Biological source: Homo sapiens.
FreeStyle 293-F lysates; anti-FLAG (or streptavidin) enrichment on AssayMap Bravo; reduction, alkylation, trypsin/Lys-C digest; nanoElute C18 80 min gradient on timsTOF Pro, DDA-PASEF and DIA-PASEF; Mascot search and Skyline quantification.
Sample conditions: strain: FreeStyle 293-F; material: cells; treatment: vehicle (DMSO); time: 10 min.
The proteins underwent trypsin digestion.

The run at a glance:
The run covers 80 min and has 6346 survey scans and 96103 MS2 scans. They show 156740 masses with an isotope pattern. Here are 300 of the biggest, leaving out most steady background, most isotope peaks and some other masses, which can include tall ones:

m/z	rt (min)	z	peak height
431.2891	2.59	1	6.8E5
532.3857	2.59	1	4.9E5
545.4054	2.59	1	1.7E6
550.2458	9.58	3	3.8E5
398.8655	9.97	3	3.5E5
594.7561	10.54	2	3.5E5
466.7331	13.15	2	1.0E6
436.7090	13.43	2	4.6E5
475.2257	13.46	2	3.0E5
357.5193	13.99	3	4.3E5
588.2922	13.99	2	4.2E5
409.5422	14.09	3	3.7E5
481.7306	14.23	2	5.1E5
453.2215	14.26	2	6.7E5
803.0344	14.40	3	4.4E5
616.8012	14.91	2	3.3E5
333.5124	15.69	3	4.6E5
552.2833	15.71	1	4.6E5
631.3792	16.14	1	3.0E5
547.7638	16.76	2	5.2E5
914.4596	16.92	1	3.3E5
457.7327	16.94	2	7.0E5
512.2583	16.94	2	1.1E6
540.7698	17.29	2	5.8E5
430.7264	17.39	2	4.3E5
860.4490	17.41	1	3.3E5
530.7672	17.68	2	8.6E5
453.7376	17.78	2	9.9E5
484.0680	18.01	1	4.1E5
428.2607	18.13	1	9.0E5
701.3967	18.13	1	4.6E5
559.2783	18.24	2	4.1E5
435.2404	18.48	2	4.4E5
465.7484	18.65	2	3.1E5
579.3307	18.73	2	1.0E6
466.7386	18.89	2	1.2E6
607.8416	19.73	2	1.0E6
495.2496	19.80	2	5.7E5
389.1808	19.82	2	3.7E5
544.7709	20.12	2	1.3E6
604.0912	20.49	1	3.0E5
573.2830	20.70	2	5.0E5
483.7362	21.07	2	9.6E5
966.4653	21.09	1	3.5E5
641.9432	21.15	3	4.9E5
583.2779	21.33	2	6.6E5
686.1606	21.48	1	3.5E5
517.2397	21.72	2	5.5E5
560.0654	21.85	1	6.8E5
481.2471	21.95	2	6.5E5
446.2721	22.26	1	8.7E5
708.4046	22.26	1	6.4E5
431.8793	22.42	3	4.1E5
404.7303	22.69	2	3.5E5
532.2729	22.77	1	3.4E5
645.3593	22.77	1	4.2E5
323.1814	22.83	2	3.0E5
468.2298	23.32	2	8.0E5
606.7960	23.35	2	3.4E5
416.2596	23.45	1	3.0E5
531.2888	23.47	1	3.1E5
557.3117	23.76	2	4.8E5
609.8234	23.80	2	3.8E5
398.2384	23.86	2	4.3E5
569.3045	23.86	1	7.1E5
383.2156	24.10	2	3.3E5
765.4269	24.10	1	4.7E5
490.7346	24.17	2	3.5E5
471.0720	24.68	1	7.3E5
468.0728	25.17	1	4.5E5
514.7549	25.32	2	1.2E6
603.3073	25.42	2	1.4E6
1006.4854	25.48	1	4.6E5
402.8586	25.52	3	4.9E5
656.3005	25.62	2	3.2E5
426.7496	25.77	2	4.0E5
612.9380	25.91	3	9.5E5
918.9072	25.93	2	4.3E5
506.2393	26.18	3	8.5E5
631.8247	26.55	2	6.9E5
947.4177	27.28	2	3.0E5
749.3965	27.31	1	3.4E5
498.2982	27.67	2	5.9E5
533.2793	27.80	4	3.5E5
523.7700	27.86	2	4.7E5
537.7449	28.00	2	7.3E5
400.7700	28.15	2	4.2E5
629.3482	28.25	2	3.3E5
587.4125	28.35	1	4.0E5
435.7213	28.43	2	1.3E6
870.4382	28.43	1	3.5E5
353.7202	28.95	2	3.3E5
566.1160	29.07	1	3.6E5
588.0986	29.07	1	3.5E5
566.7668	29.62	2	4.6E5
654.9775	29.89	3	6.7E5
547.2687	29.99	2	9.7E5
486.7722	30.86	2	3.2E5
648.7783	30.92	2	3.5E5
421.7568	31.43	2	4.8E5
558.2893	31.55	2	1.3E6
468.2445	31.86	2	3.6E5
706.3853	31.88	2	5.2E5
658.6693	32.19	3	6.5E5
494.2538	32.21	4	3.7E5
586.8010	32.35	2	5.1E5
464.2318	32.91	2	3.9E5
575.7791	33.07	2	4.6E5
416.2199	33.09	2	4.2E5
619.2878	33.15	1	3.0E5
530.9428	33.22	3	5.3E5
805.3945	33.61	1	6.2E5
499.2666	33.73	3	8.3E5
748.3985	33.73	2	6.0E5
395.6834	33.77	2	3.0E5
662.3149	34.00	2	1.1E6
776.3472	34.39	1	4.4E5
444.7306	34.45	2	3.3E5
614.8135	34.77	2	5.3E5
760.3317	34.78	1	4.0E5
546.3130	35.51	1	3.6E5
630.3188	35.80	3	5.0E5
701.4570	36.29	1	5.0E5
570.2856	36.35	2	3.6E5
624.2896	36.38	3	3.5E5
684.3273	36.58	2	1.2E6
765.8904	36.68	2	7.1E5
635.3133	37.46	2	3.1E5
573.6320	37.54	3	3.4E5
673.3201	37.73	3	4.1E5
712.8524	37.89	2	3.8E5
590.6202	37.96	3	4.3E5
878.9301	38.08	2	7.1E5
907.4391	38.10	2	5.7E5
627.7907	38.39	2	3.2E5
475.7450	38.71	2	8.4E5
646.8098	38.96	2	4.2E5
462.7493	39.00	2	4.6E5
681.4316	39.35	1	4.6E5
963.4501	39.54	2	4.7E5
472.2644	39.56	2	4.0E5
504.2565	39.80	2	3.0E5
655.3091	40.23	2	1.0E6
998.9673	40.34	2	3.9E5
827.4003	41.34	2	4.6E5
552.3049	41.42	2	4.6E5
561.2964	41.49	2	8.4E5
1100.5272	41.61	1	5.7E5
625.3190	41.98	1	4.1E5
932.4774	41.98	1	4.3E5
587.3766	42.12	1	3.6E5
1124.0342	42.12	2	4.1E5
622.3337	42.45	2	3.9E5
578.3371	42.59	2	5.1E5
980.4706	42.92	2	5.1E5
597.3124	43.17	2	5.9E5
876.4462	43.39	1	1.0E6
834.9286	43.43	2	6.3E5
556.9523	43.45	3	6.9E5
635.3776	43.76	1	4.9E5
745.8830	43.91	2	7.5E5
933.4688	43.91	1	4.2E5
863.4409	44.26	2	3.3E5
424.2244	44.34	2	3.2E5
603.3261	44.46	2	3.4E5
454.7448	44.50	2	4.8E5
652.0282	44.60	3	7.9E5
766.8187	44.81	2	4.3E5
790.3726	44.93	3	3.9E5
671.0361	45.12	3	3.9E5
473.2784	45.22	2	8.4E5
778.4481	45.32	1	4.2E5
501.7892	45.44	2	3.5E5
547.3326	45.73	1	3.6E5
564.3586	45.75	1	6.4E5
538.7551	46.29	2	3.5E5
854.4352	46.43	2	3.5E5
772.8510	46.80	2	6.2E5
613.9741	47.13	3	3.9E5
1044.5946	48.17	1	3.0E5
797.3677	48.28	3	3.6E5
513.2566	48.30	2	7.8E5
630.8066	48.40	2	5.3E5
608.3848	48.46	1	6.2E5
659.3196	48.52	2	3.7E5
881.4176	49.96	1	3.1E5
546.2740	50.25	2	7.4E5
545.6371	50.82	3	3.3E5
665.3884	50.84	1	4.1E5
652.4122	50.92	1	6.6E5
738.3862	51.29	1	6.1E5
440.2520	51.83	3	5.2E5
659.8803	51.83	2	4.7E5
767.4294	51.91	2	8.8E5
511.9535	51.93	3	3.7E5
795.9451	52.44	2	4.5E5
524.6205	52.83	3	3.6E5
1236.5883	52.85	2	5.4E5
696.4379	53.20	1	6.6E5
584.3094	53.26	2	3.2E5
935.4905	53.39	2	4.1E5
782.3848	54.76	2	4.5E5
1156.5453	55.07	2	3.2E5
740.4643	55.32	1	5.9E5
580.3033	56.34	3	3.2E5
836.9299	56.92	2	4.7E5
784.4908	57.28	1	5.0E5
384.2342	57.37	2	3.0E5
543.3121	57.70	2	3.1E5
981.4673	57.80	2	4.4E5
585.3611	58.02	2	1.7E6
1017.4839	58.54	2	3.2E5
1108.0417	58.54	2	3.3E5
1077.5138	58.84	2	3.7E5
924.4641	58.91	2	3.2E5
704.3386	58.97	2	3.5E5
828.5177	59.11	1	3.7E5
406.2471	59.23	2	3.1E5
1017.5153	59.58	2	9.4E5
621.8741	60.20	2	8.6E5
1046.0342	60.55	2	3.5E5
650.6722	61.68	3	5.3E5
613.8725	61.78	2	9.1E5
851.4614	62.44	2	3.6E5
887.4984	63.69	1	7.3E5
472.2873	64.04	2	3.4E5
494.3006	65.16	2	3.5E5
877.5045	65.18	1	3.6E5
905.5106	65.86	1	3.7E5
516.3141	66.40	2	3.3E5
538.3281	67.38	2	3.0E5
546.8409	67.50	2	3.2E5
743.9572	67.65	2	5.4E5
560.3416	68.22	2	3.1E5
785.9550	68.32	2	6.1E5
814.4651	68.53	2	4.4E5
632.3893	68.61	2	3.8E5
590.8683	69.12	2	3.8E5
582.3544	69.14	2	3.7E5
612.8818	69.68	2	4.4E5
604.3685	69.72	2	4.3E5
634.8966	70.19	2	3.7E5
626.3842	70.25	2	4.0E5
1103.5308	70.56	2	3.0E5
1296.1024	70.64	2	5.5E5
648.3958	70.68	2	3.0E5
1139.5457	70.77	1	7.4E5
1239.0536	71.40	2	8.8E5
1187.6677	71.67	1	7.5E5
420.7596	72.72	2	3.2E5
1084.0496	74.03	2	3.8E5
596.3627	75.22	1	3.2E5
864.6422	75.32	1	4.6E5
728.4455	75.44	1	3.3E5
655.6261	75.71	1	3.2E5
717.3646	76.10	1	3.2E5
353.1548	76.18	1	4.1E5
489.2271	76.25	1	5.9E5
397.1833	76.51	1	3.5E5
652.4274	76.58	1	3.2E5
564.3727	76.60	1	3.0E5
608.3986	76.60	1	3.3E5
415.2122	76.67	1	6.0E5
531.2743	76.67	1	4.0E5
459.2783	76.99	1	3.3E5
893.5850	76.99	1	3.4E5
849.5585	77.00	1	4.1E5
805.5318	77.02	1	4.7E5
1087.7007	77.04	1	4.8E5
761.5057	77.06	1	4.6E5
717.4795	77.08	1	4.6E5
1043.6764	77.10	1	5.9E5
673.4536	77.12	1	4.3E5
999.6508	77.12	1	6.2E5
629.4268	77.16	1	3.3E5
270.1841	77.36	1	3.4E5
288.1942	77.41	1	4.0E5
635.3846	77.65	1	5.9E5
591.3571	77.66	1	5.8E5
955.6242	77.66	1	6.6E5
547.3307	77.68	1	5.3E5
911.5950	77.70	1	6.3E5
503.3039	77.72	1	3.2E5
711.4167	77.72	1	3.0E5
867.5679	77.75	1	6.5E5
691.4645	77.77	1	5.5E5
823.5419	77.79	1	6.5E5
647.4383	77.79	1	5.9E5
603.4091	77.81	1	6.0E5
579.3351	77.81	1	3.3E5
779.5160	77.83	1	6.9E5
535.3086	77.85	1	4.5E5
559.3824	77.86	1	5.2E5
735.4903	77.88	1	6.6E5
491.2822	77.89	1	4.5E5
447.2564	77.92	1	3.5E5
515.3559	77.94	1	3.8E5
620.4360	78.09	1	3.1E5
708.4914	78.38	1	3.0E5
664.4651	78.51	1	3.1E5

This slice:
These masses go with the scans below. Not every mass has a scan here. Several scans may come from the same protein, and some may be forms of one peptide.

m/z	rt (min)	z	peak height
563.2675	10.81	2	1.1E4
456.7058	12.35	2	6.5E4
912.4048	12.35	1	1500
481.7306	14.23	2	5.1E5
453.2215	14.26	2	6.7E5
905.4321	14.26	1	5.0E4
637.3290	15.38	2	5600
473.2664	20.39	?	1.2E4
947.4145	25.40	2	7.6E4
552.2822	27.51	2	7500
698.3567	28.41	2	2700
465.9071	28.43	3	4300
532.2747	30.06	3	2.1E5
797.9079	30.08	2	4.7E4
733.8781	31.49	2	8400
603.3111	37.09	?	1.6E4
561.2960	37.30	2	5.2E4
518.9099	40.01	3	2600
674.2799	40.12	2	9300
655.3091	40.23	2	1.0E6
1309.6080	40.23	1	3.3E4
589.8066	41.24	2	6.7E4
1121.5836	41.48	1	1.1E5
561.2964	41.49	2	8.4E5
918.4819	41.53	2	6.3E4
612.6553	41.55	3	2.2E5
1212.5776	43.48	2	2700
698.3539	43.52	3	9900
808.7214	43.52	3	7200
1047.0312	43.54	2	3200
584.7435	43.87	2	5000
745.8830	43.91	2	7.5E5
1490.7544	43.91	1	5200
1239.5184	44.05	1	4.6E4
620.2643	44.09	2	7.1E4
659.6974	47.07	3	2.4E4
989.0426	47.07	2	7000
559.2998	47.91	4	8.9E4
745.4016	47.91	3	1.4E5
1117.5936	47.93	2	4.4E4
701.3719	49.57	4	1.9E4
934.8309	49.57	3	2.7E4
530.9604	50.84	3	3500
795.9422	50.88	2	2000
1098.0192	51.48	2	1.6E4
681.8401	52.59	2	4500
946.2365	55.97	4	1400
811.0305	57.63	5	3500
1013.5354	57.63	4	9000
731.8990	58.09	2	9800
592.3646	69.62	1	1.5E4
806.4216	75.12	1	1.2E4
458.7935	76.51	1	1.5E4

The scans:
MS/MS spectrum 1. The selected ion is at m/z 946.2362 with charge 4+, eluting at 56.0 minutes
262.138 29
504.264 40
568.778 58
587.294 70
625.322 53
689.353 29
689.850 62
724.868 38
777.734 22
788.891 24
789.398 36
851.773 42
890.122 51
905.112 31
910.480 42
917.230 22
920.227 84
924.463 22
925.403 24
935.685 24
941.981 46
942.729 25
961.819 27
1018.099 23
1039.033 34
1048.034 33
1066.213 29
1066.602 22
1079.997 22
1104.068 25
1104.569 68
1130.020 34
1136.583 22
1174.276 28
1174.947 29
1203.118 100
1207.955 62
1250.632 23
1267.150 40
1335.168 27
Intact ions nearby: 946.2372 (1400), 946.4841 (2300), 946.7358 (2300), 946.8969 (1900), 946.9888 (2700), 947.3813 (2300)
Marked peaks: 262.138 = y3, 587.294 = y6, 1203.118 = y22(2+), 1267.150 = y23(2+), 504.264 = b8(2+), 568.778 = b9(2+), 625.322 = b10(2+), 689.353 = b11(2+), 724.868 = b12(2+), 788.891 = b13(2+), 1136.583 = b29(3+), 1174.276 = b30(3+), 1207.955 = b31(3+), 941.981 = parent-17(4+), 789.398 = b13(2+) isotope
Likeliest peptide: KLHEEEIQELQAQIQEQHVQIDVDVSKPDLTAA
Chance of being right: 90%
From: Vimentin (VIM, P08670)

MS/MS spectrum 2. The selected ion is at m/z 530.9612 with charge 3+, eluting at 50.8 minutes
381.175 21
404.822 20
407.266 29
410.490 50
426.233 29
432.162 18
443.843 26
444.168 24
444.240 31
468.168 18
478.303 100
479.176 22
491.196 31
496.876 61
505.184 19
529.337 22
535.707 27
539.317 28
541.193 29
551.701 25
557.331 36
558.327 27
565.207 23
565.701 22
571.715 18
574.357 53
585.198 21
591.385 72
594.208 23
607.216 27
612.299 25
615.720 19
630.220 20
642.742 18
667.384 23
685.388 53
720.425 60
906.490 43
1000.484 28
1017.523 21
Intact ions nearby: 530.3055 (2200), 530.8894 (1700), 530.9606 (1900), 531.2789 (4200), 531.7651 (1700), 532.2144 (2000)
Marked peaks: 407.266 = y3, 478.303 = y4, 591.385 = y5, 720.425 = y6, 906.490 = y7, 444.240 = b4, 557.331 = b5, 685.388 = b6, 1000.484 = b8, 574.357 = y5-17, 1017.523 = y8-17, 426.233 = b4-18, 539.317 = b5-18, 667.384 = b6-18, 529.337 = a5
Likeliest peptide: KVESLQE(cam)EIAFLK
Chance of being right: 85%
Alternatives: another sequence or form (confidence 15%)
From: Vimentin (VIM, P08670)

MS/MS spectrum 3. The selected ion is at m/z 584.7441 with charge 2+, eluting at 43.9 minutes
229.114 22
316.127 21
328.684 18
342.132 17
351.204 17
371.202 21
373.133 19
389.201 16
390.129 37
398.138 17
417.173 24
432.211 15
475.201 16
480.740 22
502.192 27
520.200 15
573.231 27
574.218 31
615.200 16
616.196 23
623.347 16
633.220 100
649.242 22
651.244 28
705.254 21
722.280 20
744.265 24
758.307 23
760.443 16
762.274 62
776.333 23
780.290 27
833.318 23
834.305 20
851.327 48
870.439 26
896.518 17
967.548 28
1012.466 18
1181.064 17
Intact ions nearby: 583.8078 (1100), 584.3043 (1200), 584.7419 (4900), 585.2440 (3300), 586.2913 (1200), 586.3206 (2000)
Marked peaks: 389.201 = y4, 390.129 = b3, 633.220 = b5, 780.290 = b6, 851.327 = b7, 616.196 = b5-17, 762.274 = b6-18, 833.318 = b7-18, 834.305 = b7-17, 373.133 = internal-EEN
Likeliest peptide: EMEENFAVEA
Chance of being right: 70%
Alternatives: another sequence or form (confidence 30%)
From: Vimentin (VIM, P08670), if the peptide is right

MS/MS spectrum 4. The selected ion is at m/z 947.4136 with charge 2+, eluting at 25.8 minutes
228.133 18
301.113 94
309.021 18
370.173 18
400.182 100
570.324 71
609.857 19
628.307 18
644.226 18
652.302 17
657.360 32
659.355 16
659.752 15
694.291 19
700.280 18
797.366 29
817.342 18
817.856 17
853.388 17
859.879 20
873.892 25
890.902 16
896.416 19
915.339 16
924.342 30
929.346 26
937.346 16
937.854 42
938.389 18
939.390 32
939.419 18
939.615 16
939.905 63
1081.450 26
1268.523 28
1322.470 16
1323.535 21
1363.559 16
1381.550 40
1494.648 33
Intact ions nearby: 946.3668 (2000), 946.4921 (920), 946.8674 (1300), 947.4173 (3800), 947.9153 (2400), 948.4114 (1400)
Marked peaks: 1081.450 = y9, 1381.550 = y11, 1494.648 = y12, 797.366 = y13(2+), 301.113 = b3, 400.182 = b4, 817.342 = b14(2+), 873.892 = b15(2+), 1363.559 = y11-18, 896.416 = b8-18
Likeliest peptide: DGQVINE(cam)TSQHHDDLE
Chance of being right: 35%
Alternatives: another sequence or form (confidence 65%)
From: Vimentin (VIM, P08670), if the peptide is right

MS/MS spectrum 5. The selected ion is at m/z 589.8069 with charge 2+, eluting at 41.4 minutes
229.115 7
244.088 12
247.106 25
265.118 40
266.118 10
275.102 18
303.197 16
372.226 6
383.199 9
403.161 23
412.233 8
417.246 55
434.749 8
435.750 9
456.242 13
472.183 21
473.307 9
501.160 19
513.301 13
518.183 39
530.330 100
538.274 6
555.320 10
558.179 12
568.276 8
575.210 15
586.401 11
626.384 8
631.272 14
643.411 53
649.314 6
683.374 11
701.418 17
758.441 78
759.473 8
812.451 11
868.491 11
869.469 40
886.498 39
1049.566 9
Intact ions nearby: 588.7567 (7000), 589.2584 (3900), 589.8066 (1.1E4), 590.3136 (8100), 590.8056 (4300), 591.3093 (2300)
Marked peaks: none
Likeliest peptide: not identified

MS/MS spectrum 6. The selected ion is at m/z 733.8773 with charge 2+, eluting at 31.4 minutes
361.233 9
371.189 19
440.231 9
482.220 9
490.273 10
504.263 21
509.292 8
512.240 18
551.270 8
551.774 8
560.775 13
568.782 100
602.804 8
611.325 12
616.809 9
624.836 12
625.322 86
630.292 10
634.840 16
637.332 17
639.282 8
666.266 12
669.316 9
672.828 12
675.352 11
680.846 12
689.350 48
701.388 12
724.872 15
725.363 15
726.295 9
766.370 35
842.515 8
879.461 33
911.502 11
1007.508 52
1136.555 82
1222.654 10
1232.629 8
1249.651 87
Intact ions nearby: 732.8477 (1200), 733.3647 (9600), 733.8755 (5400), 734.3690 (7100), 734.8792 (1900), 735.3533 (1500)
Compared with scan 1, this peptide measures about 2315.18 Da lighter. Shared peaks include scan 1's b8(2+), b9(2+), b10(2+) and b11(2+).
Marked peaks: 701.388 = y6, 637.332 = b5, 766.370 = b6, 879.461 = b7, 440.231 = b7(2+), 1007.508 = b8, 504.263 = b8(2+), 1136.555 = b9, 568.782 = b9(2+), 1249.651 = b10, 625.322 = b10(2+), 689.350 = b11(2+), 361.233 = b3-18, 490.273 = b4-18, 1232.629 = b10-17, 616.809 = b10-17(2+), 680.846 = b11-17(2+), 724.872 = parent-18(2+), 725.363 = parent-17(2+), 371.189 = internal-EIQ
Likeliest peptide: KLHEEEIQELQA
Chance of being right: 99%
From: Vimentin (VIM, P08670)

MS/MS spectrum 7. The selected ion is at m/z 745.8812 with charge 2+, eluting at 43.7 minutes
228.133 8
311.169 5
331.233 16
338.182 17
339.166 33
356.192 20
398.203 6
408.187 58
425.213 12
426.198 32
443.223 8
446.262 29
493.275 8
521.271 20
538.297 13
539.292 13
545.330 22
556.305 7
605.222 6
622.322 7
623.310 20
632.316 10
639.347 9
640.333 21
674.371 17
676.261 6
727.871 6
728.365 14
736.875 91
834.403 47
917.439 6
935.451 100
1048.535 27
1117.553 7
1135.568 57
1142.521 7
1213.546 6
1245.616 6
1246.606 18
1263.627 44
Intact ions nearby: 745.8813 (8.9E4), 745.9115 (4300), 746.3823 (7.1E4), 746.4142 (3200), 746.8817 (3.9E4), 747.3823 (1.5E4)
Marked peaks: 331.233 = y3, 446.262 = y4, 545.330 = y5, 674.371 = y6, 834.403 = y7, 935.451 = y8, 1048.535 = y9, 1135.568 = y10, 1263.627 = y11, 632.316 = y11(2+), 228.133 = b2, 356.192 = b3, 443.223 = b4, 556.305 = b5, 917.439 = y8-18, 1117.553 = y10-18, 1245.616 = y11-18, 1246.606 = y11-17, 623.310 = y11-18(2+), 338.182 = b3-18, 339.166 = b3-17, 425.213 = b4-18, 426.198 = b4-17, 538.297 = b5-18, 639.347 = b6-18, 640.333 = b6-17, 1142.521 = b10-18, 1213.546 = b11-18, 736.875 = parent-18(2+)
Likeliest peptide: QVQSLTC(cam)EVDALK
Chance of being right: 99%
From: Vimentin (VIM, P08670)

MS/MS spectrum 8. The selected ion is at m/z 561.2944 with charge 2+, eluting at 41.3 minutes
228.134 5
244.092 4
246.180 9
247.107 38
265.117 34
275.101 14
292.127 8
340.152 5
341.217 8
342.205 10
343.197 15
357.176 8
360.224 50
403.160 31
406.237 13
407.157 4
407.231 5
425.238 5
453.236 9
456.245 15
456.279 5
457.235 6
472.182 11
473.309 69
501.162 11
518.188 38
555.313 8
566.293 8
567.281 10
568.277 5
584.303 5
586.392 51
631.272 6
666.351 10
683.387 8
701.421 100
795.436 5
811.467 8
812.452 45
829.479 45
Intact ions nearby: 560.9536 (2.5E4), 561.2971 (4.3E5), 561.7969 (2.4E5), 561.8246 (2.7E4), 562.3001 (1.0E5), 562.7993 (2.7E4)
Marked peaks: 246.180 = y2, 360.224 = y3, 473.309 = y4, 586.392 = y5, 701.421 = y6, 829.479 = y7, 343.197 = y3-17, 456.279 = y4-17, 342.205 = y6-18(2+), 811.467 = y7-18, 812.452 = y7-17, 406.237 = y7-18(2+), 275.101 = b2-18, 403.160 = b3-18, 518.188 = b4-18, 631.272 = b5-18, 265.117 = a2, 228.134 = internal-LN, 244.092 = internal-QD, 292.127 = internal-YQ, 341.217 = internal-LLN, 357.176 = internal-QDL, 407.157 = internal-YQD, 456.245 = internal-DLLN
Likeliest peptide: EYQDLLNVK
Chance of being right: 99%
From: Vimentin (VIM, P08670) (or a close relative)

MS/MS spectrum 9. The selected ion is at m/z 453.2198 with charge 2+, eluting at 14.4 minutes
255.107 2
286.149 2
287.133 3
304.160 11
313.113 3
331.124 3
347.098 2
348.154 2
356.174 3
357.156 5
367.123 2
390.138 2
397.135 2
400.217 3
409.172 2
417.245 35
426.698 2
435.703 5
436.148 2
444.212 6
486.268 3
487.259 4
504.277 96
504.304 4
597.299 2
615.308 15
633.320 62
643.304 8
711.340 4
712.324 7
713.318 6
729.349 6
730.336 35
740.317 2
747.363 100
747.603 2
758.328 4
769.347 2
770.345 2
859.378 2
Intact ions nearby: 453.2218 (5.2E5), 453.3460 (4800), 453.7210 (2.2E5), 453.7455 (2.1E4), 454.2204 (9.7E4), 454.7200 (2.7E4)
Marked peaks: 304.160 = y2, 417.245 = y3, 504.277 = y4, 633.320 = y5, 747.363 = y6, 286.149 = y2-18, 287.133 = y2-17, 400.217 = y3-17, 486.268 = y4-18, 615.308 = y5-18, 729.349 = y6-18, 730.336 = y6-17, 255.107 = b3-18, 444.212 = parent-18(2+), 313.113 = internal-NES-18, 331.124 = internal-NES
Likeliest peptide: GTNESLER
Chance of being right: 99%
From: Vimentin (VIM, P08670) (or a close relative)

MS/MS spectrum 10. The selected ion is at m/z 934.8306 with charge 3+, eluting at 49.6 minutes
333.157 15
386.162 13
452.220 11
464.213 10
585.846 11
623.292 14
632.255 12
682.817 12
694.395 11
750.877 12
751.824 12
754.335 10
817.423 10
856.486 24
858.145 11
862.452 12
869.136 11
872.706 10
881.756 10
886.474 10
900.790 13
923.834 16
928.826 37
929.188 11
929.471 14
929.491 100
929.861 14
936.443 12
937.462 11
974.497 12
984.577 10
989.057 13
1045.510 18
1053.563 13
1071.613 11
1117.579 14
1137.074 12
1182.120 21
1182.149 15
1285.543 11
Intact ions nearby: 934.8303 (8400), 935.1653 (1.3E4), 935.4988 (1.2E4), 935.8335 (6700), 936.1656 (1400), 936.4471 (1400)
Marked peaks: 856.486 = y8, 984.577 = y9, 1071.613 = y10, 585.846 = y11(2+), 989.057 = y18(2+), 1117.579 = y20(2+), 862.452 = y16-17(2+), 1045.510 = b9-17, 750.877 = b13-17(2+), 928.826 = parent-18(3+)
Likeliest peptide: QAQIQEQHVQIDVDVSKPDLTAALR
Chance of being right: 90%
From: Vimentin (VIM, P08670)

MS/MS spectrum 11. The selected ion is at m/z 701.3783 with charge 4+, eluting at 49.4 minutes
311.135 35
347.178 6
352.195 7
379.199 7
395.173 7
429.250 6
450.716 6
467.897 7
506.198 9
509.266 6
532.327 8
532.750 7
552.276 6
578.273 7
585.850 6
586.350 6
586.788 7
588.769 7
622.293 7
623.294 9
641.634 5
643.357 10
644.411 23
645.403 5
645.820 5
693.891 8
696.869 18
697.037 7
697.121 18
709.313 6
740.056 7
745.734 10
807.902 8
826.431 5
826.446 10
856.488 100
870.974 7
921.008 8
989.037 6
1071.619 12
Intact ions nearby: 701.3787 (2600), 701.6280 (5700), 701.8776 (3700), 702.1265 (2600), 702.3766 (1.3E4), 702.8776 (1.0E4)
The same neutral mass as scan 10, in a different charge state and at about the same time. Shared peaks include scan 10's y8, y10, y11(2+) and y18(2+).
Marked peaks: 644.411 = y6, 856.488 = y8, 1071.619 = y10, 585.850 = y11(2+), 643.357 = y12(2+), 429.250 = y12(3+), 870.974 = y16(2+), 989.037 = y18(2+), 311.135 = b3-17, 552.276 = b5-17, 586.788 = b10-18(2+), 807.902 = b14-18(2+), 696.869 = parent-18(4+), 697.121 = parent-17(4+), 586.350 = y11(2+) isotope
Likeliest peptide: QAQIQEQHVQIDVDVSKPDLTAALR
Chance of being right: 90%
From: Vimentin (VIM, P08670)

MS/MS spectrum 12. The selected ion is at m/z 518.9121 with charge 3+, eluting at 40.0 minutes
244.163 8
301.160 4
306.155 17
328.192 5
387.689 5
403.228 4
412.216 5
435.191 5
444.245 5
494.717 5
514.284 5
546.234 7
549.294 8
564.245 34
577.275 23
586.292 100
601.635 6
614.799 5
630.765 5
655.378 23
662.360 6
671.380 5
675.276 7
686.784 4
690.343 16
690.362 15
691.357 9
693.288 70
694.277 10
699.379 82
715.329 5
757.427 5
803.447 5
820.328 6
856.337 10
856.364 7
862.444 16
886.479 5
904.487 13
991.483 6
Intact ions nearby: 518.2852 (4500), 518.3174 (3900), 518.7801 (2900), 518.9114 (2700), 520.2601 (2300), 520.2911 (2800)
Marked peaks: 306.155 = y2, 564.245 = y4, 693.288 = y5, 301.160 = b2, 586.292 = b5, 699.379 = b6, 862.444 = b7, 991.483 = b8, 546.234 = y4-18, 675.276 = y5-18, 671.380 = a6
Likeliest peptide: (cam)-SRLGDLYEEEMR
Chance of being right: 60%
Alternatives: another sequence or form (confidence 40%)
From: Vimentin (VIM, P08670), if the peptide is right

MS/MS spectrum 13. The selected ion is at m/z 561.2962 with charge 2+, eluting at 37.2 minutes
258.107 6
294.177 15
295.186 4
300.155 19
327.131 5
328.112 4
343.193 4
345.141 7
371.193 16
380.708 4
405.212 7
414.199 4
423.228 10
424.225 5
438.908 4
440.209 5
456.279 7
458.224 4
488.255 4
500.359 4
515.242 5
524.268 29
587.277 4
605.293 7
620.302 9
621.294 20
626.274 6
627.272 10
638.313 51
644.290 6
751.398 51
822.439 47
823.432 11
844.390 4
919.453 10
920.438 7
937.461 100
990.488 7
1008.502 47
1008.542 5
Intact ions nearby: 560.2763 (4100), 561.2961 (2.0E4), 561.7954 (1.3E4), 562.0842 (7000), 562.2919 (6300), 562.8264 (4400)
Marked peaks: 294.177 = y2, 423.228 = y3, 524.268 = y4, 638.313 = y5, 751.398 = y6, 822.439 = y7, 937.461 = y8, 1008.502 = y9, 300.155 = b3, 371.193 = b4, 405.212 = y3-18, 620.302 = y5-18, 621.294 = y5-17, 919.453 = y8-18, 920.438 = y8-17, 990.488 = y9-18, 258.107 = internal-ADA, 327.131 = internal-NTE-18, 345.141 = internal-NTE, 414.199 = internal-DAIN, 458.224 = internal-INTE
Likeliest peptide: LADAINTEFK
Chance of being right: 99%
From: Vimentin (VIM, P08670)

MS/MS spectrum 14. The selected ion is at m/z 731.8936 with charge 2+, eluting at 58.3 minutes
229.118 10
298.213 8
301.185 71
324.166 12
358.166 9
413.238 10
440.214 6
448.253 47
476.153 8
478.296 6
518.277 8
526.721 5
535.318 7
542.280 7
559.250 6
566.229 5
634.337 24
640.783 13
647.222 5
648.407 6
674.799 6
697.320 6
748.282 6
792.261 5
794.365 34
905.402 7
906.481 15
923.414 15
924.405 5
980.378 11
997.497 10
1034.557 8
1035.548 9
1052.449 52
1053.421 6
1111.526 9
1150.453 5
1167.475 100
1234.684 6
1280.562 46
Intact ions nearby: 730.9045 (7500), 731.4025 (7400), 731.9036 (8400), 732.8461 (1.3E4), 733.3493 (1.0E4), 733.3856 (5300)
Marked peaks: none
Likeliest peptide: no peptide assigned

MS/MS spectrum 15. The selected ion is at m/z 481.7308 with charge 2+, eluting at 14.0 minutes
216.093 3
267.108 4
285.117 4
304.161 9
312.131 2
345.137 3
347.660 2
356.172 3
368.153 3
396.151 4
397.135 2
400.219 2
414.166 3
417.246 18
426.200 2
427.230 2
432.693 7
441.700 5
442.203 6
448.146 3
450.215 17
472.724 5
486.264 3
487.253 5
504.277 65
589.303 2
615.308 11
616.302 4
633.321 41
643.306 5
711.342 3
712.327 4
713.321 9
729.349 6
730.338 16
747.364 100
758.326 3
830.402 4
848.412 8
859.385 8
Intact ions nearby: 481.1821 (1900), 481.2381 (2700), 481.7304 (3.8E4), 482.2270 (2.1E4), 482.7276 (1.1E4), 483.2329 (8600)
Marked peaks: none
Likeliest peptide: unidentified

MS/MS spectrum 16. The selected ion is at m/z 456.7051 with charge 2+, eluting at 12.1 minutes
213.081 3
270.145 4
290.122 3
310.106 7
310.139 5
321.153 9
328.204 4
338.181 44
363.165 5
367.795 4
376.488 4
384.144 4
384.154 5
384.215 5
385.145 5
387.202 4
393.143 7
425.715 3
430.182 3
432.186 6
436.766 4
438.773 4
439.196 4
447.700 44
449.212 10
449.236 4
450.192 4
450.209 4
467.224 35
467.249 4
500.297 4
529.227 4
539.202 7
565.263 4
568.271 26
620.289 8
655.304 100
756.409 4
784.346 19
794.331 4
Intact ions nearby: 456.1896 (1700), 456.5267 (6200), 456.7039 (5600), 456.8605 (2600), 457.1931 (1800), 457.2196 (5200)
Marked peaks: 338.181 = y2, 467.224 = y3, 568.271 = y4, 655.304 = y5, 784.346 = y6, 321.153 = y2-17, 449.212 = y3-18, 450.192 = y3-17, 447.700 = parent-18(2+)
Likeliest peptide: QESTEYR
Chance of being right: 99%
From: Vimentin (VIM, P08670)

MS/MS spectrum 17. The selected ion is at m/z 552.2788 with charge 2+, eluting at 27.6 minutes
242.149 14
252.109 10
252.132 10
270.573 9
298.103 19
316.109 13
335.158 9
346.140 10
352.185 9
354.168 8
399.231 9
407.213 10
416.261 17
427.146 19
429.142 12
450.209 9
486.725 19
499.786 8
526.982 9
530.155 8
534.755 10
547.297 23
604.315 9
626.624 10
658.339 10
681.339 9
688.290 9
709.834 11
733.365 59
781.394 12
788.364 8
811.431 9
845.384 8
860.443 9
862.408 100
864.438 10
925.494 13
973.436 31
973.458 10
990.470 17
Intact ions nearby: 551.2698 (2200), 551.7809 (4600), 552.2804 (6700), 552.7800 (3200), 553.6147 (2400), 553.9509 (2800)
Marked peaks: 416.261 = y3, 547.297 = y4, 733.365 = y5, 862.408 = y6, 990.470 = y7, 242.149 = b2, 688.290 = b5, 399.231 = y3-17, 845.384 = y6-17, 973.436 = y7-17, 486.725 = y7-18(2+), 354.168 = b3-17
Likeliest peptide: LQEE(cam)MLQR
Chance of being right: 60%
Alternatives: LQEEM(cam)LQR (confidence 10%); another sequence or form (confidence 30%)
From: Vimentin (VIM, P08670), if the peptide is right

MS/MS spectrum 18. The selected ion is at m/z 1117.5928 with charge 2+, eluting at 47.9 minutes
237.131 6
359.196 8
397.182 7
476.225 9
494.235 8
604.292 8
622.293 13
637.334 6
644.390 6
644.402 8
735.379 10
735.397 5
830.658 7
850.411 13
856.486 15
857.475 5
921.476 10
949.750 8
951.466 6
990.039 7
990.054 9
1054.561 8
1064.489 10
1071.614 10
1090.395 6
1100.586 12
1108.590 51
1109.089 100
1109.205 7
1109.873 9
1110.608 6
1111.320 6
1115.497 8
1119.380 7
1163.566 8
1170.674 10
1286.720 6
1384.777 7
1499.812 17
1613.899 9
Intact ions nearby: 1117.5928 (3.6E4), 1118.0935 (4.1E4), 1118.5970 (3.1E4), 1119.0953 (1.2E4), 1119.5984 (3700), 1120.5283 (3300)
Compared with scan 11, the neutral mass is about 568.31 Da lighter. The peaks in common include scan 11's y6, y8 and y10.
Marked peaks: 644.402 = y6, 856.486 = y8, 1071.614 = y10, 1170.674 = y11, 1384.777 = y13, 1499.812 = y14, 494.235 = b4, 622.293 = b5, 735.379 = b6, 850.411 = b7, 1064.489 = b9, 1163.566 = b10, 476.225 = b4-18, 1108.590 = parent-18(2+), 1109.089 = parent-17(2+)
Likeliest peptide: EQHVQIDVDVSKPDLTAALR
Chance of being right: 90%
From: Vimentin (VIM, P08670)

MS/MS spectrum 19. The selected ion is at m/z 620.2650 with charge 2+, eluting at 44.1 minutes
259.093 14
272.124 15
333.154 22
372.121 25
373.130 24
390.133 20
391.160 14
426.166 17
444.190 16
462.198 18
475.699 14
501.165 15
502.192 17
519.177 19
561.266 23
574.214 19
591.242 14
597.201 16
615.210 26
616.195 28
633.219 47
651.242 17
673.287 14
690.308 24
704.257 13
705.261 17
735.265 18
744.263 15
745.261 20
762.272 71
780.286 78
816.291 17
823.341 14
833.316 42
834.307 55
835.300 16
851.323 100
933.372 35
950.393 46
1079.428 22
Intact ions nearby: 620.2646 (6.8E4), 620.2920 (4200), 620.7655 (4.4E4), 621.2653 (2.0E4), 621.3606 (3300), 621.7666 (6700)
Marked peaks: 390.133 = b3, 519.177 = b4, 633.219 = b5, 780.286 = b6, 851.323 = b7, 950.393 = b8, 1079.428 = b9, 272.124 = y3-18, 372.121 = b3-18, 501.165 = b4-18, 615.210 = b5-18, 616.195 = b5-17, 762.272 = b6-18, 833.316 = b7-18, 933.372 = b8-17, 259.093 = internal-EE, 333.154 = internal-NFA, 391.160 = internal-ENF, 462.198 = internal-ENFA
Likeliest peptide: EMEENFAVEAA
Chance of being right: 99%
From: Vimentin (VIM, P08670)

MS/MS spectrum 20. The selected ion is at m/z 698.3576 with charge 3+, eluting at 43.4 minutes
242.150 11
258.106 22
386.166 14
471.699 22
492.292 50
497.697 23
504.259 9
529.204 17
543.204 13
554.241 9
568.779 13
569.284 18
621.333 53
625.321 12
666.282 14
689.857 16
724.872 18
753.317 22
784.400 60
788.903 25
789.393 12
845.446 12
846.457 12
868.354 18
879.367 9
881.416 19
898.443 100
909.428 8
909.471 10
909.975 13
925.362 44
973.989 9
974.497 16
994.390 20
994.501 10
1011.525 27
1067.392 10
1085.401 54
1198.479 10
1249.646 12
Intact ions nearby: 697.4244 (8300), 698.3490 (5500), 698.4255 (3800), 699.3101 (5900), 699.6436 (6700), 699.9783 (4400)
Relative to scan 6, this peptide measures about 626.31 Da heavier. The peaks in common include scan 6's b8(2+), b9(2+), b10 and b10(2+).
Marked peaks: 504.259 = b8(2+), 568.779 = b9(2+), 1249.646 = b10, 625.321 = b10(2+), 724.872 = b12(2+), 788.903 = b13(2+), 845.446 = b14(2+), 909.471 = b15(2+), 973.989 = b16(2+), 258.106 = y2-18, 386.166 = y3-18, 909.975 = b15(2+) isotope, 974.497 = b16(2+) isotope
Likeliest peptide: KLHEEEIQELQAQIQEQ
Chance of being right: 99%
From: Vimentin (VIM, P08670)

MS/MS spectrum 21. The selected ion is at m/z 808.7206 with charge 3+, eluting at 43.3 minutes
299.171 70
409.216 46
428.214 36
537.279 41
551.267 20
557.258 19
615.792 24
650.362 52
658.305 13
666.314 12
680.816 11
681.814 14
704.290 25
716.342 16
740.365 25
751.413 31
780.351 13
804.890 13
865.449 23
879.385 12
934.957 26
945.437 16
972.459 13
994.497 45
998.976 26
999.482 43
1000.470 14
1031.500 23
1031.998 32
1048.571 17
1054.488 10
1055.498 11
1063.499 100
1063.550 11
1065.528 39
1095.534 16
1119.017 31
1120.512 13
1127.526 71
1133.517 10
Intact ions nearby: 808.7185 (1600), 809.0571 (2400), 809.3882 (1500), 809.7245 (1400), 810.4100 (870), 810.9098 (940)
Marked peaks: 409.216 = y3, 537.279 = y4, 650.362 = y5, 751.413 = y6, 865.449 = y7, 994.497 = y8, 1065.528 = y9, 740.365 = y12(2+), 998.976 = y16(2+), 666.314 = y16(3+), 1063.499 = y17(2+), 1127.526 = y18(2+), 299.171 = b2, 428.214 = b3, 557.258 = b4, 704.290 = b5, 945.437 = b7, 551.267 = b8(2+), 615.792 = b9(2+), 780.351 = b12(2+), 1031.500 = y17-64(2+), 1054.488 = y17-18(2+), 1119.017 = y18-17(2+), 879.385 = b14-17(2+), 999.482 = y16(2+) isotope, 1031.998 = y17-64(2+) isotope
Likeliest peptide: (cam)-LQEEM(ox)LQREEAENTLQSFR
Chance of being right: 90%
From: Vimentin (VIM, P08670)

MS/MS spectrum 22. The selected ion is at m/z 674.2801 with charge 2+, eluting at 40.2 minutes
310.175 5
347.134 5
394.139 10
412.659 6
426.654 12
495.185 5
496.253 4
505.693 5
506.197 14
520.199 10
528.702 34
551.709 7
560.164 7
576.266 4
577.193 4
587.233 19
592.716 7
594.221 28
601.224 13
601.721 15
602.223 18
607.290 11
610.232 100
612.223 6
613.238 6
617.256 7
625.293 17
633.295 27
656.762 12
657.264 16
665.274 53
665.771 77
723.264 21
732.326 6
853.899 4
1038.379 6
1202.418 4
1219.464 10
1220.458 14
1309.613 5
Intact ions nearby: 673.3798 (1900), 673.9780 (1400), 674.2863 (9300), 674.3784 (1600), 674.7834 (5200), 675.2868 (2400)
Marked peaks: 310.175 = y2, 496.253 = y3, 625.293 = y4, 617.256 = y9(2+), 594.221 = b5, 723.264 = b6, 1038.379 = b8, 607.290 = y4-18, 551.709 = y8-18(2+), 577.193 = b5-17, 665.274 = parent-18(2+), 665.771 = parent-17(2+)
Likeliest peptide: NLQEAEEWYK with a calcium ion in place of two protons (+37.947 Da); the site is not settled
Chance of being right: 90%
From: Vimentin (VIM, P08670) (or a close relative)

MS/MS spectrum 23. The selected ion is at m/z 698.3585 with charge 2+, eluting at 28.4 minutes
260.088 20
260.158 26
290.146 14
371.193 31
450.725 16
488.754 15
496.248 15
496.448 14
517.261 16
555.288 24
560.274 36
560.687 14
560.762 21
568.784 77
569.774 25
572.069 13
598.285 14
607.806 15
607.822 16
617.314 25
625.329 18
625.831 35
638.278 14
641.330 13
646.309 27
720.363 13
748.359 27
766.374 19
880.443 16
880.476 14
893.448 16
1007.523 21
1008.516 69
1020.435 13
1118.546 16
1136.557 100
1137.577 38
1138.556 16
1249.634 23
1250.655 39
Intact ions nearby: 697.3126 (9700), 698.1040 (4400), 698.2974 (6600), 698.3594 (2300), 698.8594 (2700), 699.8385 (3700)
Relative to scan 6, this peptide measures about 71.04 Da lighter. The peaks in common include that scan's b6, b8, b9, b9(2+), b10 and b10(2+).
Marked peaks: 260.158 = y2, 517.261 = y4, 766.374 = b6, 1007.523 = b8, 1136.557 = b9, 568.784 = b9(2+), 1249.634 = b10, 625.329 = b10(2+), 371.193 = y3-18, 748.359 = b6-18, 1118.546 = b9-18, 560.274 = b9-17(2+)
Likeliest peptide: KLHEEEIQELQ
Chance of being right: 98%
From: Vimentin (VIM, P08670)

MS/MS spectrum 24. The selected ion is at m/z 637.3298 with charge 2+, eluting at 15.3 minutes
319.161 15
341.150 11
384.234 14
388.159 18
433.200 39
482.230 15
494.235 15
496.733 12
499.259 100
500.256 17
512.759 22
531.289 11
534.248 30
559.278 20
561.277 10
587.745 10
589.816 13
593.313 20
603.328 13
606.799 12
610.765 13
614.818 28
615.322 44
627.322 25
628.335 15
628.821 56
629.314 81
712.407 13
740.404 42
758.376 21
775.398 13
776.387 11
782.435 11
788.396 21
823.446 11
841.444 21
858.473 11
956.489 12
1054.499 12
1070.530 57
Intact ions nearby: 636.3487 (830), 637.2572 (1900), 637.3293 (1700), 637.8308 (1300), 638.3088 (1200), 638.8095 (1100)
Marked peaks: 319.161 = y2, 433.200 = y3, 534.248 = y4, 775.398 = y6, 559.278 = y9(2+), 384.234 = b3, 499.259 = b4, 627.322 = b5, 740.404 = b6, 841.444 = b7, 629.314 = y5-18, 758.376 = y6-17, 482.230 = b4-17, 823.446 = b7-18, 712.407 = a6, 628.335 = parent-18(2+), 628.821 = parent-17(2+)
Likeliest peptide: RQVDQLTND(cam)K
Chance of being right: 50%
Alternatives: RQVDQLTNDK(cam) (confidence 25%); another sequence or form (confidence 25%)
From: Vimentin (VIM, P08670), if the peptide is right

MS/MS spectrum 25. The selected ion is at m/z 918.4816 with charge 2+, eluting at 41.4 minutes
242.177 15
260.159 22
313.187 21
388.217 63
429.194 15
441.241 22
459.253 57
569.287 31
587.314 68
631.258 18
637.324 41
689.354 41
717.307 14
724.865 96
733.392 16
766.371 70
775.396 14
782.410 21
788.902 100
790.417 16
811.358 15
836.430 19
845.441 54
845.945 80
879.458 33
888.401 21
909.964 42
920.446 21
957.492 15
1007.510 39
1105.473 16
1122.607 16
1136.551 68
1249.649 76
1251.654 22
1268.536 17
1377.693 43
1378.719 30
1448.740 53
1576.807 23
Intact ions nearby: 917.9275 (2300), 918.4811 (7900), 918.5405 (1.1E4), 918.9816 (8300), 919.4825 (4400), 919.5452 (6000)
Against scan 20, the neutral mass is about 257.10 Da lighter. Recurring here: scan 20's b10, b12(2+), b13(2+) and b14(2+).
Marked peaks: 260.159 = y2, 388.217 = y3, 459.253 = y4, 587.314 = y5, 957.492 = y8, 637.324 = b5, 766.371 = b6, 879.458 = b7, 1007.510 = b8, 1136.551 = b9, 1249.649 = b10, 1377.693 = b11, 689.354 = b11(2+), 1448.740 = b12, 724.865 = b12(2+), 1576.807 = b13, 788.902 = b13(2+), 845.441 = b14(2+), 441.241 = y4-18, 836.430 = b14-18(2+), 909.964 = parent-17(2+), 313.187 = internal-LQA, 845.945 = b14(2+) isotope
Likeliest peptide: KLHEEEIQELQAQIQ
Chance of being right: 99%
From: Vimentin (VIM, P08670)

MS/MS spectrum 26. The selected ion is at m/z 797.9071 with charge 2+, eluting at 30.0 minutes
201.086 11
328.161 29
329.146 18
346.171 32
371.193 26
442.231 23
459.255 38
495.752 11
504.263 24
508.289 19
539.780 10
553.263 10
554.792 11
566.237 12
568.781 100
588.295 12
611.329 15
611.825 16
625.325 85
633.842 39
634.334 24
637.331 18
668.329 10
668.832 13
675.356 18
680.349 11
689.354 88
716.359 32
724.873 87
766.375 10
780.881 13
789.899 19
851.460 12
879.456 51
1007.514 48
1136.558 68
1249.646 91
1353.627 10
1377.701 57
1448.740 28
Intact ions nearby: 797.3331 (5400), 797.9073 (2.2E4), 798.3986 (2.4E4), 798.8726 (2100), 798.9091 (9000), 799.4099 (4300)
Compared with scan 6, the neutral mass is about 128.06 Da heavier. Shared peaks include that scan's b7, b8, b8(2+), b9, b9(2+), b10, b10(2+) and b11(2+).
Marked peaks: 346.171 = y3, 459.255 = y4, 588.295 = y5, 716.359 = y6, 1353.627 = y11, 508.289 = b4, 637.331 = b5, 766.375 = b6, 879.456 = b7, 1007.514 = b8, 504.263 = b8(2+), 1136.558 = b9, 568.781 = b9(2+), 1249.646 = b10, 625.325 = b10(2+), 1377.701 = b11, 689.354 = b11(2+), 1448.740 = b12, 724.873 = b12(2+), 201.086 = y2-17, 328.161 = y3-18, 329.146 = y3-17, 442.231 = y4-17, 495.752 = b8-17(2+), 680.349 = b11-18(2+), 851.460 = a7, 371.193 = internal-EIQ
Likeliest peptide: KLHEEEIQELQAQ
Chance of being right: 99%
From: Vimentin (VIM, P08670)

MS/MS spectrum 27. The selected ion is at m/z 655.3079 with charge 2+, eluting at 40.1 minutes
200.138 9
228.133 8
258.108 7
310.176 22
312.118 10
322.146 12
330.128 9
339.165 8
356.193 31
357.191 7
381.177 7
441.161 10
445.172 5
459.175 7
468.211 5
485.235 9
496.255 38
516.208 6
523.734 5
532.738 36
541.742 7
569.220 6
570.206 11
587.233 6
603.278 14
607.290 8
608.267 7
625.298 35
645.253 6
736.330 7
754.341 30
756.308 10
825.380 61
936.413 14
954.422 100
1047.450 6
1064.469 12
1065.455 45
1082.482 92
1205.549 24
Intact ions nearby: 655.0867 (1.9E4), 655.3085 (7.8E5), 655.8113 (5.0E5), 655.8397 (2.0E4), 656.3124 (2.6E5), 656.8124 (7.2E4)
Against scan 22, the neutral mass is about 37.94 Da lighter. The peaks in common include that scan's y2, y3 and y4.
Marked peaks: 310.176 = y2, 496.255 = y3, 625.298 = y4, 754.341 = y5, 825.380 = y6, 954.422 = y7, 1082.482 = y8, 541.742 = y8(2+), 228.133 = b2, 356.193 = b3, 485.235 = b4, 607.290 = y4-18, 608.267 = y4-17, 736.330 = y5-18, 936.413 = y7-18, 1064.469 = y8-18, 1065.455 = y8-17, 532.738 = y8-18(2+), 339.165 = b3-17, 468.211 = b4-17, 200.138 = a2, 258.108 = internal-QE, 312.118 = internal-EAE-18, 330.128 = internal-EAE, 445.172 = internal-EEW, 459.175 = internal-EAEE, 516.208 = internal-AEEW
Likeliest peptide: NLQEAEEWYK
Chance of being right: 99%
From: Vimentin (VIM, P08670) (or a close relative)

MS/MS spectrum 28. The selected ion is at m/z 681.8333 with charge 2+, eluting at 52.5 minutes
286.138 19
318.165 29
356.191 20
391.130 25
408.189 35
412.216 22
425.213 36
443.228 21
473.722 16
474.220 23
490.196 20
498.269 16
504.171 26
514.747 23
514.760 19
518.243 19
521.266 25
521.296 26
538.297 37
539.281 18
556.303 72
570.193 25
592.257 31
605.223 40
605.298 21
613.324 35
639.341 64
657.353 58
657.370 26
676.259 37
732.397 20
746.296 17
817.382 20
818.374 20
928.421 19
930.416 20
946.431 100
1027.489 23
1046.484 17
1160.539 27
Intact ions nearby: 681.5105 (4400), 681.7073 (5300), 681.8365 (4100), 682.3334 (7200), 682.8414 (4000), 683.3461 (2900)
Relative to scan 7, this peptide measures about 128.10 Da lighter. Shared peaks include that scan's b3, b4 and b5. Shifted by that mass: that scan's y4 to 318.165 (y3 here).
Marked peaks: 318.165 = y3, 356.191 = b3, 443.228 = b4, 556.303 = b5, 657.353 = b6, 817.382 = b7, 946.431 = b8, 1160.539 = b10, 425.213 = b4-18, 538.297 = b5-18, 539.281 = b5-17, 639.341 = b6-18, 928.421 = b8-18, 1027.489 = b9-18, 286.138 = internal-VDA, 391.130 = internal-TC(cam)E, 490.196 = internal-TC(cam)EV, 504.171 = internal-C(cam)EVD
Likeliest peptide: QVQSLTC(cam)EVDAL
Chance of being right: 99%
From: Vimentin (VIM, P08670)

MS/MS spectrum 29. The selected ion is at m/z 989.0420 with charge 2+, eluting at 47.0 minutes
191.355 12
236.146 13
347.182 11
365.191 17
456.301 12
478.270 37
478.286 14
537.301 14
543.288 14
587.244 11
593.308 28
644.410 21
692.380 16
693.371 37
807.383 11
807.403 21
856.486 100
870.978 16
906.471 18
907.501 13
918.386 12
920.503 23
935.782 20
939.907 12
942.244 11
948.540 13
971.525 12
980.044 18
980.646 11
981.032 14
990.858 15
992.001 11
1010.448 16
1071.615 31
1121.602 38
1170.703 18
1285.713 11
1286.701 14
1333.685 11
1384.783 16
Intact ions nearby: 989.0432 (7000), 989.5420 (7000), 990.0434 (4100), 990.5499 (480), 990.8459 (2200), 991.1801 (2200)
Compared with scan 18, the neutral mass is about 257.10 Da lighter. Recurring here: that scan's y6, y8, y10 and y13. Moved by the same mass: that scan's b5 to 365.191 (b3 here), b6 to 478.270 (b4 here), b7 to 593.308 (b5 here), b9 to 807.403 (b7 here), b10 to 906.471 (b8 here).
Marked peaks: 644.410 = y6, 856.486 = y8, 1071.615 = y10, 1170.703 = y11, 1285.713 = y12, 1384.783 = y13, 870.978 = y16(2+), 920.503 = y17(2+), 365.191 = b3, 478.270 = b4, 593.308 = b5, 692.380 = b6, 807.403 = b7, 906.471 = b8, 1121.602 = b10, 1333.685 = b12, 347.182 = b3-18, 980.044 = parent-18(2+)
Likeliest peptide: HVQIDVDVSKPDLTAALR
Chance of being right: 99%
From: Vimentin (VIM, P08670)

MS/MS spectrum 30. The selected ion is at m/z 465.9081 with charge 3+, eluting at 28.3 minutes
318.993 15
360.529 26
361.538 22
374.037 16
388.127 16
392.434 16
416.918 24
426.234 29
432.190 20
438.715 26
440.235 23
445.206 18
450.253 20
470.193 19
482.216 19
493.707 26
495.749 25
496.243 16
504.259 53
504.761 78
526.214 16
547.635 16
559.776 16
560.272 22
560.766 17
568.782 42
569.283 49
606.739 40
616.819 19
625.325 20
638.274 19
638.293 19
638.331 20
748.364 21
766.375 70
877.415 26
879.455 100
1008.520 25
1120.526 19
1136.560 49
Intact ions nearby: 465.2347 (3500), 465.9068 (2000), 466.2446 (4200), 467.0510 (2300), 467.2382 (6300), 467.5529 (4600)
Same neutral mass as scan 23, in a different charge state and at about the same time. The peaks in common include scan 23's b6, b9, b9(2+) and b10(2+).
Marked peaks: 766.375 = b6, 879.455 = b7, 440.235 = b7(2+), 504.259 = b8(2+), 1136.560 = b9, 568.782 = b9(2+), 625.325 = b10(2+), 748.364 = b6-18, 495.749 = b8-17(2+), 559.776 = b9-18(2+), 560.272 = b9-17(2+), 616.819 = b10-17(2+), 569.283 = b9(2+) isotope
Likeliest peptide: KLHEEEIQELQ
Chance of being right: 95%
From: Vimentin (VIM, P08670)

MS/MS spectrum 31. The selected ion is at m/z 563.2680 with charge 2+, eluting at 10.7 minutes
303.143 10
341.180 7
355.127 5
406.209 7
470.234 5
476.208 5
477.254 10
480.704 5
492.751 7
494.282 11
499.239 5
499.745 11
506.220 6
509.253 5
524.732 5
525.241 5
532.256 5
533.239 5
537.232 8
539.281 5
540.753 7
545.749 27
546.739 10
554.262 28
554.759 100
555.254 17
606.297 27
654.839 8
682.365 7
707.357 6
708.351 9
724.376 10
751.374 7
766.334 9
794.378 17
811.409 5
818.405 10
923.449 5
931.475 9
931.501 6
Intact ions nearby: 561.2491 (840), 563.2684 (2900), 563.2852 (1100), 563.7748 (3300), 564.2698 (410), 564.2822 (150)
Marked peaks: 494.282 = y3, 724.376 = y5, 811.409 = y6, 406.209 = y6(2+), 499.239 = y7(2+), 476.208 = b7(2+), 477.254 = y3-17, 606.297 = y4-17, 707.357 = y5-17, 794.378 = y6-17, 554.262 = parent-18(2+), 554.759 = parent-17(2+)
Likeliest peptide: QE(cam)STEYRR
Chance of being right: 50%
Alternatives: (cam)-QESTEYRR (confidence 40%)
From: Vimentin (VIM, P08670)

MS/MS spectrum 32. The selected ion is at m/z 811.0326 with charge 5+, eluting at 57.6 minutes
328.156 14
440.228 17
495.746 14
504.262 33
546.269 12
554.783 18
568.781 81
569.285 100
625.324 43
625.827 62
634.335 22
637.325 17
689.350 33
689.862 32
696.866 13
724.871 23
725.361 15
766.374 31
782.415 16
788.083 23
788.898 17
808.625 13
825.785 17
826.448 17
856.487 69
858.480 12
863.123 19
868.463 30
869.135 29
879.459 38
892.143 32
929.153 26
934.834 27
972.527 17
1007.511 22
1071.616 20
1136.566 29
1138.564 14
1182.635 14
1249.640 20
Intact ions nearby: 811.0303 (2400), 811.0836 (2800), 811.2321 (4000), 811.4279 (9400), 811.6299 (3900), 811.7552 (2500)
Against scan 1, the neutral mass is about 269.21 Da heavier. Recurring here: that scan's b8(2+), b9(2+), b10(2+), b11(2+), b12(2+) and b13(2+). Shifted by that mass: scan 1's y6 to 856.487 (y8 here).
Marked peaks: 856.487 = y8, 1071.616 = y10, 788.083 = y21(3+), 825.785 = y22(3+), 868.463 = y23(3+), 892.143 = y24(3+), 934.834 = y25(3+), 972.527 = y26(3+), 637.325 = b5, 766.374 = b6, 879.459 = b7, 440.228 = b7(2+), 1007.511 = b8, 504.262 = b8(2+), 1136.566 = b9, 568.781 = b9(2+), 1249.640 = b10, 625.324 = b10(2+), 689.350 = b11(2+), 724.871 = b12(2+), 788.898 = b13(2+), 495.746 = b8-17(2+), 569.285 = b9(2+) isotope, 625.827 = b10(2+) isotope
Likeliest peptide: KLHEEEIQELQAQIQEQHVQIDVDVSKPDLTAALR
Chance of being right: 90%
From: Vimentin (VIM, P08670)

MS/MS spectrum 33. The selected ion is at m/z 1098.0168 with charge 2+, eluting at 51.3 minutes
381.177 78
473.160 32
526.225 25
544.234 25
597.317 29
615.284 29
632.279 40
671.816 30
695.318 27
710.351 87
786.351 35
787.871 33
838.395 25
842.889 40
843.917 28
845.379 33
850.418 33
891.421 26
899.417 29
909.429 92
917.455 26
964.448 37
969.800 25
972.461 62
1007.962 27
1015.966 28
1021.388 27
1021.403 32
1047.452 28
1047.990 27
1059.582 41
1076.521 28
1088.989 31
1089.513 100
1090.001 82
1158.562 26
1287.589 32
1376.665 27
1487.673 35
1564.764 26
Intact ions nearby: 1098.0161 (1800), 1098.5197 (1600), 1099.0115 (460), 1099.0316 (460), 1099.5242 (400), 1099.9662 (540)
Marked peaks: 381.177 = y3, 838.395 = y7, 909.429 = y8, 1564.764 = y13, 891.421 = y8-18, 842.889 = b14-17(2+), 899.417 = b15-17(2+), 1089.513 = parent-17(2+)
Likeliest peptide: LQEEMLQREEAENTLQSF
Chance of being right: 55%
Alternatives: another sequence or form (confidence 45%)
From: Vimentin (VIM, P08670), if the peptide is right

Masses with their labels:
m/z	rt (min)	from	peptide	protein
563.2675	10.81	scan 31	QE(cam)STEYRR (site uncertain)	VIM
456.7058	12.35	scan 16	QESTEYR	VIM
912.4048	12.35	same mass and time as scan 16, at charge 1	QESTEYR	VIM
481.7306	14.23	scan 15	unknown	-
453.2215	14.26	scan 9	GTNESLER	VIM (or a close relative)
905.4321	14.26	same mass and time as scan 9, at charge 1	GTNESLER	VIM (or a close relative)
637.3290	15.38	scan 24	RQVDQLTND(cam)K (uncertain)	VIM, if the peptide is right
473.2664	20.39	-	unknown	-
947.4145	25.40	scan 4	DGQVINE(cam)TSQHHDDLE (only a guess)	VIM, if the peptide is right
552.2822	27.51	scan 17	LQEE(cam)MLQR (uncertain)	VIM, if the peptide is right
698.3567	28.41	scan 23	KLHEEEIQELQ	VIM
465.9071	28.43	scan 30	KLHEEEIQELQ	VIM
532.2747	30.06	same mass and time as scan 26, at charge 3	KLHEEEIQELQAQ	VIM
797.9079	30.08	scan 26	KLHEEEIQELQAQ	VIM
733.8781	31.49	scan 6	KLHEEEIQELQA	VIM
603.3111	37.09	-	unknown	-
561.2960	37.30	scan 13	LADAINTEFK	VIM
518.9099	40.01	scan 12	(cam)-SRLGDLYEEEMR (uncertain)	VIM, if the peptide is right
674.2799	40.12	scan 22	NLQEAEEWYK and a calcium ion in place of two protons (+37.947 Da), position not fixed by the fragments	VIM (or a close relative)
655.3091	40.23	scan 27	NLQEAEEWYK	VIM (or a close relative)
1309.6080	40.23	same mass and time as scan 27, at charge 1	NLQEAEEWYK	VIM (or a close relative)
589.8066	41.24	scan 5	unknown	-
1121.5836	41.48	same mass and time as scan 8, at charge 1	EYQDLLNVK	VIM (or a close relative)
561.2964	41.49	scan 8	EYQDLLNVK	VIM (or a close relative)
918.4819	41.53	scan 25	KLHEEEIQELQAQIQ	VIM
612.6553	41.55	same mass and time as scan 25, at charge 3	KLHEEEIQELQAQIQ	VIM
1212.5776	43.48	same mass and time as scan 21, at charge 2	(cam)-LQEEM(ox)LQREEAENTLQSFR	VIM
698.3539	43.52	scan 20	KLHEEEIQELQAQIQEQ	VIM
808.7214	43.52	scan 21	(cam)-LQEEM(ox)LQREEAENTLQSFR	VIM
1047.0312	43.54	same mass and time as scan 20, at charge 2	KLHEEEIQELQAQIQEQ	VIM
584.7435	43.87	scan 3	EMEENFAVEA (uncertain)	VIM, if the peptide is right
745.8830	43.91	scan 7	QVQSLTC(cam)EVDALK	VIM
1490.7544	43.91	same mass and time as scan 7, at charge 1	QVQSLTC(cam)EVDALK	VIM
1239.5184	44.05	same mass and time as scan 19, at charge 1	EMEENFAVEAA	VIM
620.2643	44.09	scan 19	EMEENFAVEAA	VIM
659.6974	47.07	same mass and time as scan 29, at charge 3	HVQIDVDVSKPDLTAALR	VIM
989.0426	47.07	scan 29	HVQIDVDVSKPDLTAALR	VIM
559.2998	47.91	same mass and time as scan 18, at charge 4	EQHVQIDVDVSKPDLTAALR	VIM
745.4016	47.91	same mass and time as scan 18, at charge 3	EQHVQIDVDVSKPDLTAALR	VIM
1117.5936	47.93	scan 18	EQHVQIDVDVSKPDLTAALR	VIM
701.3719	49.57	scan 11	QAQIQEQHVQIDVDVSKPDLTAALR	VIM
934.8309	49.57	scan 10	QAQIQEQHVQIDVDVSKPDLTAALR	VIM
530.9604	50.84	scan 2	KVESLQE(cam)EIAFLK	VIM
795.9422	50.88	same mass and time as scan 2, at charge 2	KVESLQE(cam)EIAFLK	VIM
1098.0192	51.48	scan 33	LQEEMLQREEAENTLQSF (uncertain)	VIM, if the peptide is right
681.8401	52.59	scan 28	QVQSLTC(cam)EVDAL	VIM
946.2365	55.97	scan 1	KLHEEEIQELQAQIQEQHVQIDVDVSKPDLTAA	VIM
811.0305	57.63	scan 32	KLHEEEIQELQAQIQEQHVQIDVDVSKPDLTAALR	VIM
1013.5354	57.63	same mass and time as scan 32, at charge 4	KLHEEEIQELQAQIQEQHVQIDVDVSKPDLTAALR	VIM
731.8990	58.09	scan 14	unknown	-
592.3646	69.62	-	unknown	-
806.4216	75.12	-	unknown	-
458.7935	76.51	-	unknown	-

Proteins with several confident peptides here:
- Scans 1, 2, 6, 7, 8, 9, 10, 11, 13, 16, 18, 19, 20, 21, 22, 23, 25, 26, 27, 28, 29, 30, 31 and 32: 21 peptides of Vimentin (VIM, P08670). These scans cover residues 88-97, 189-207, 223-270, 283-292, 314-342, 346-356 and 382-390 of its 466 residues. 3 of the peptides could also come from a close relative. Scans 3, 4, 12, 17, 24 and 33 may belong here too.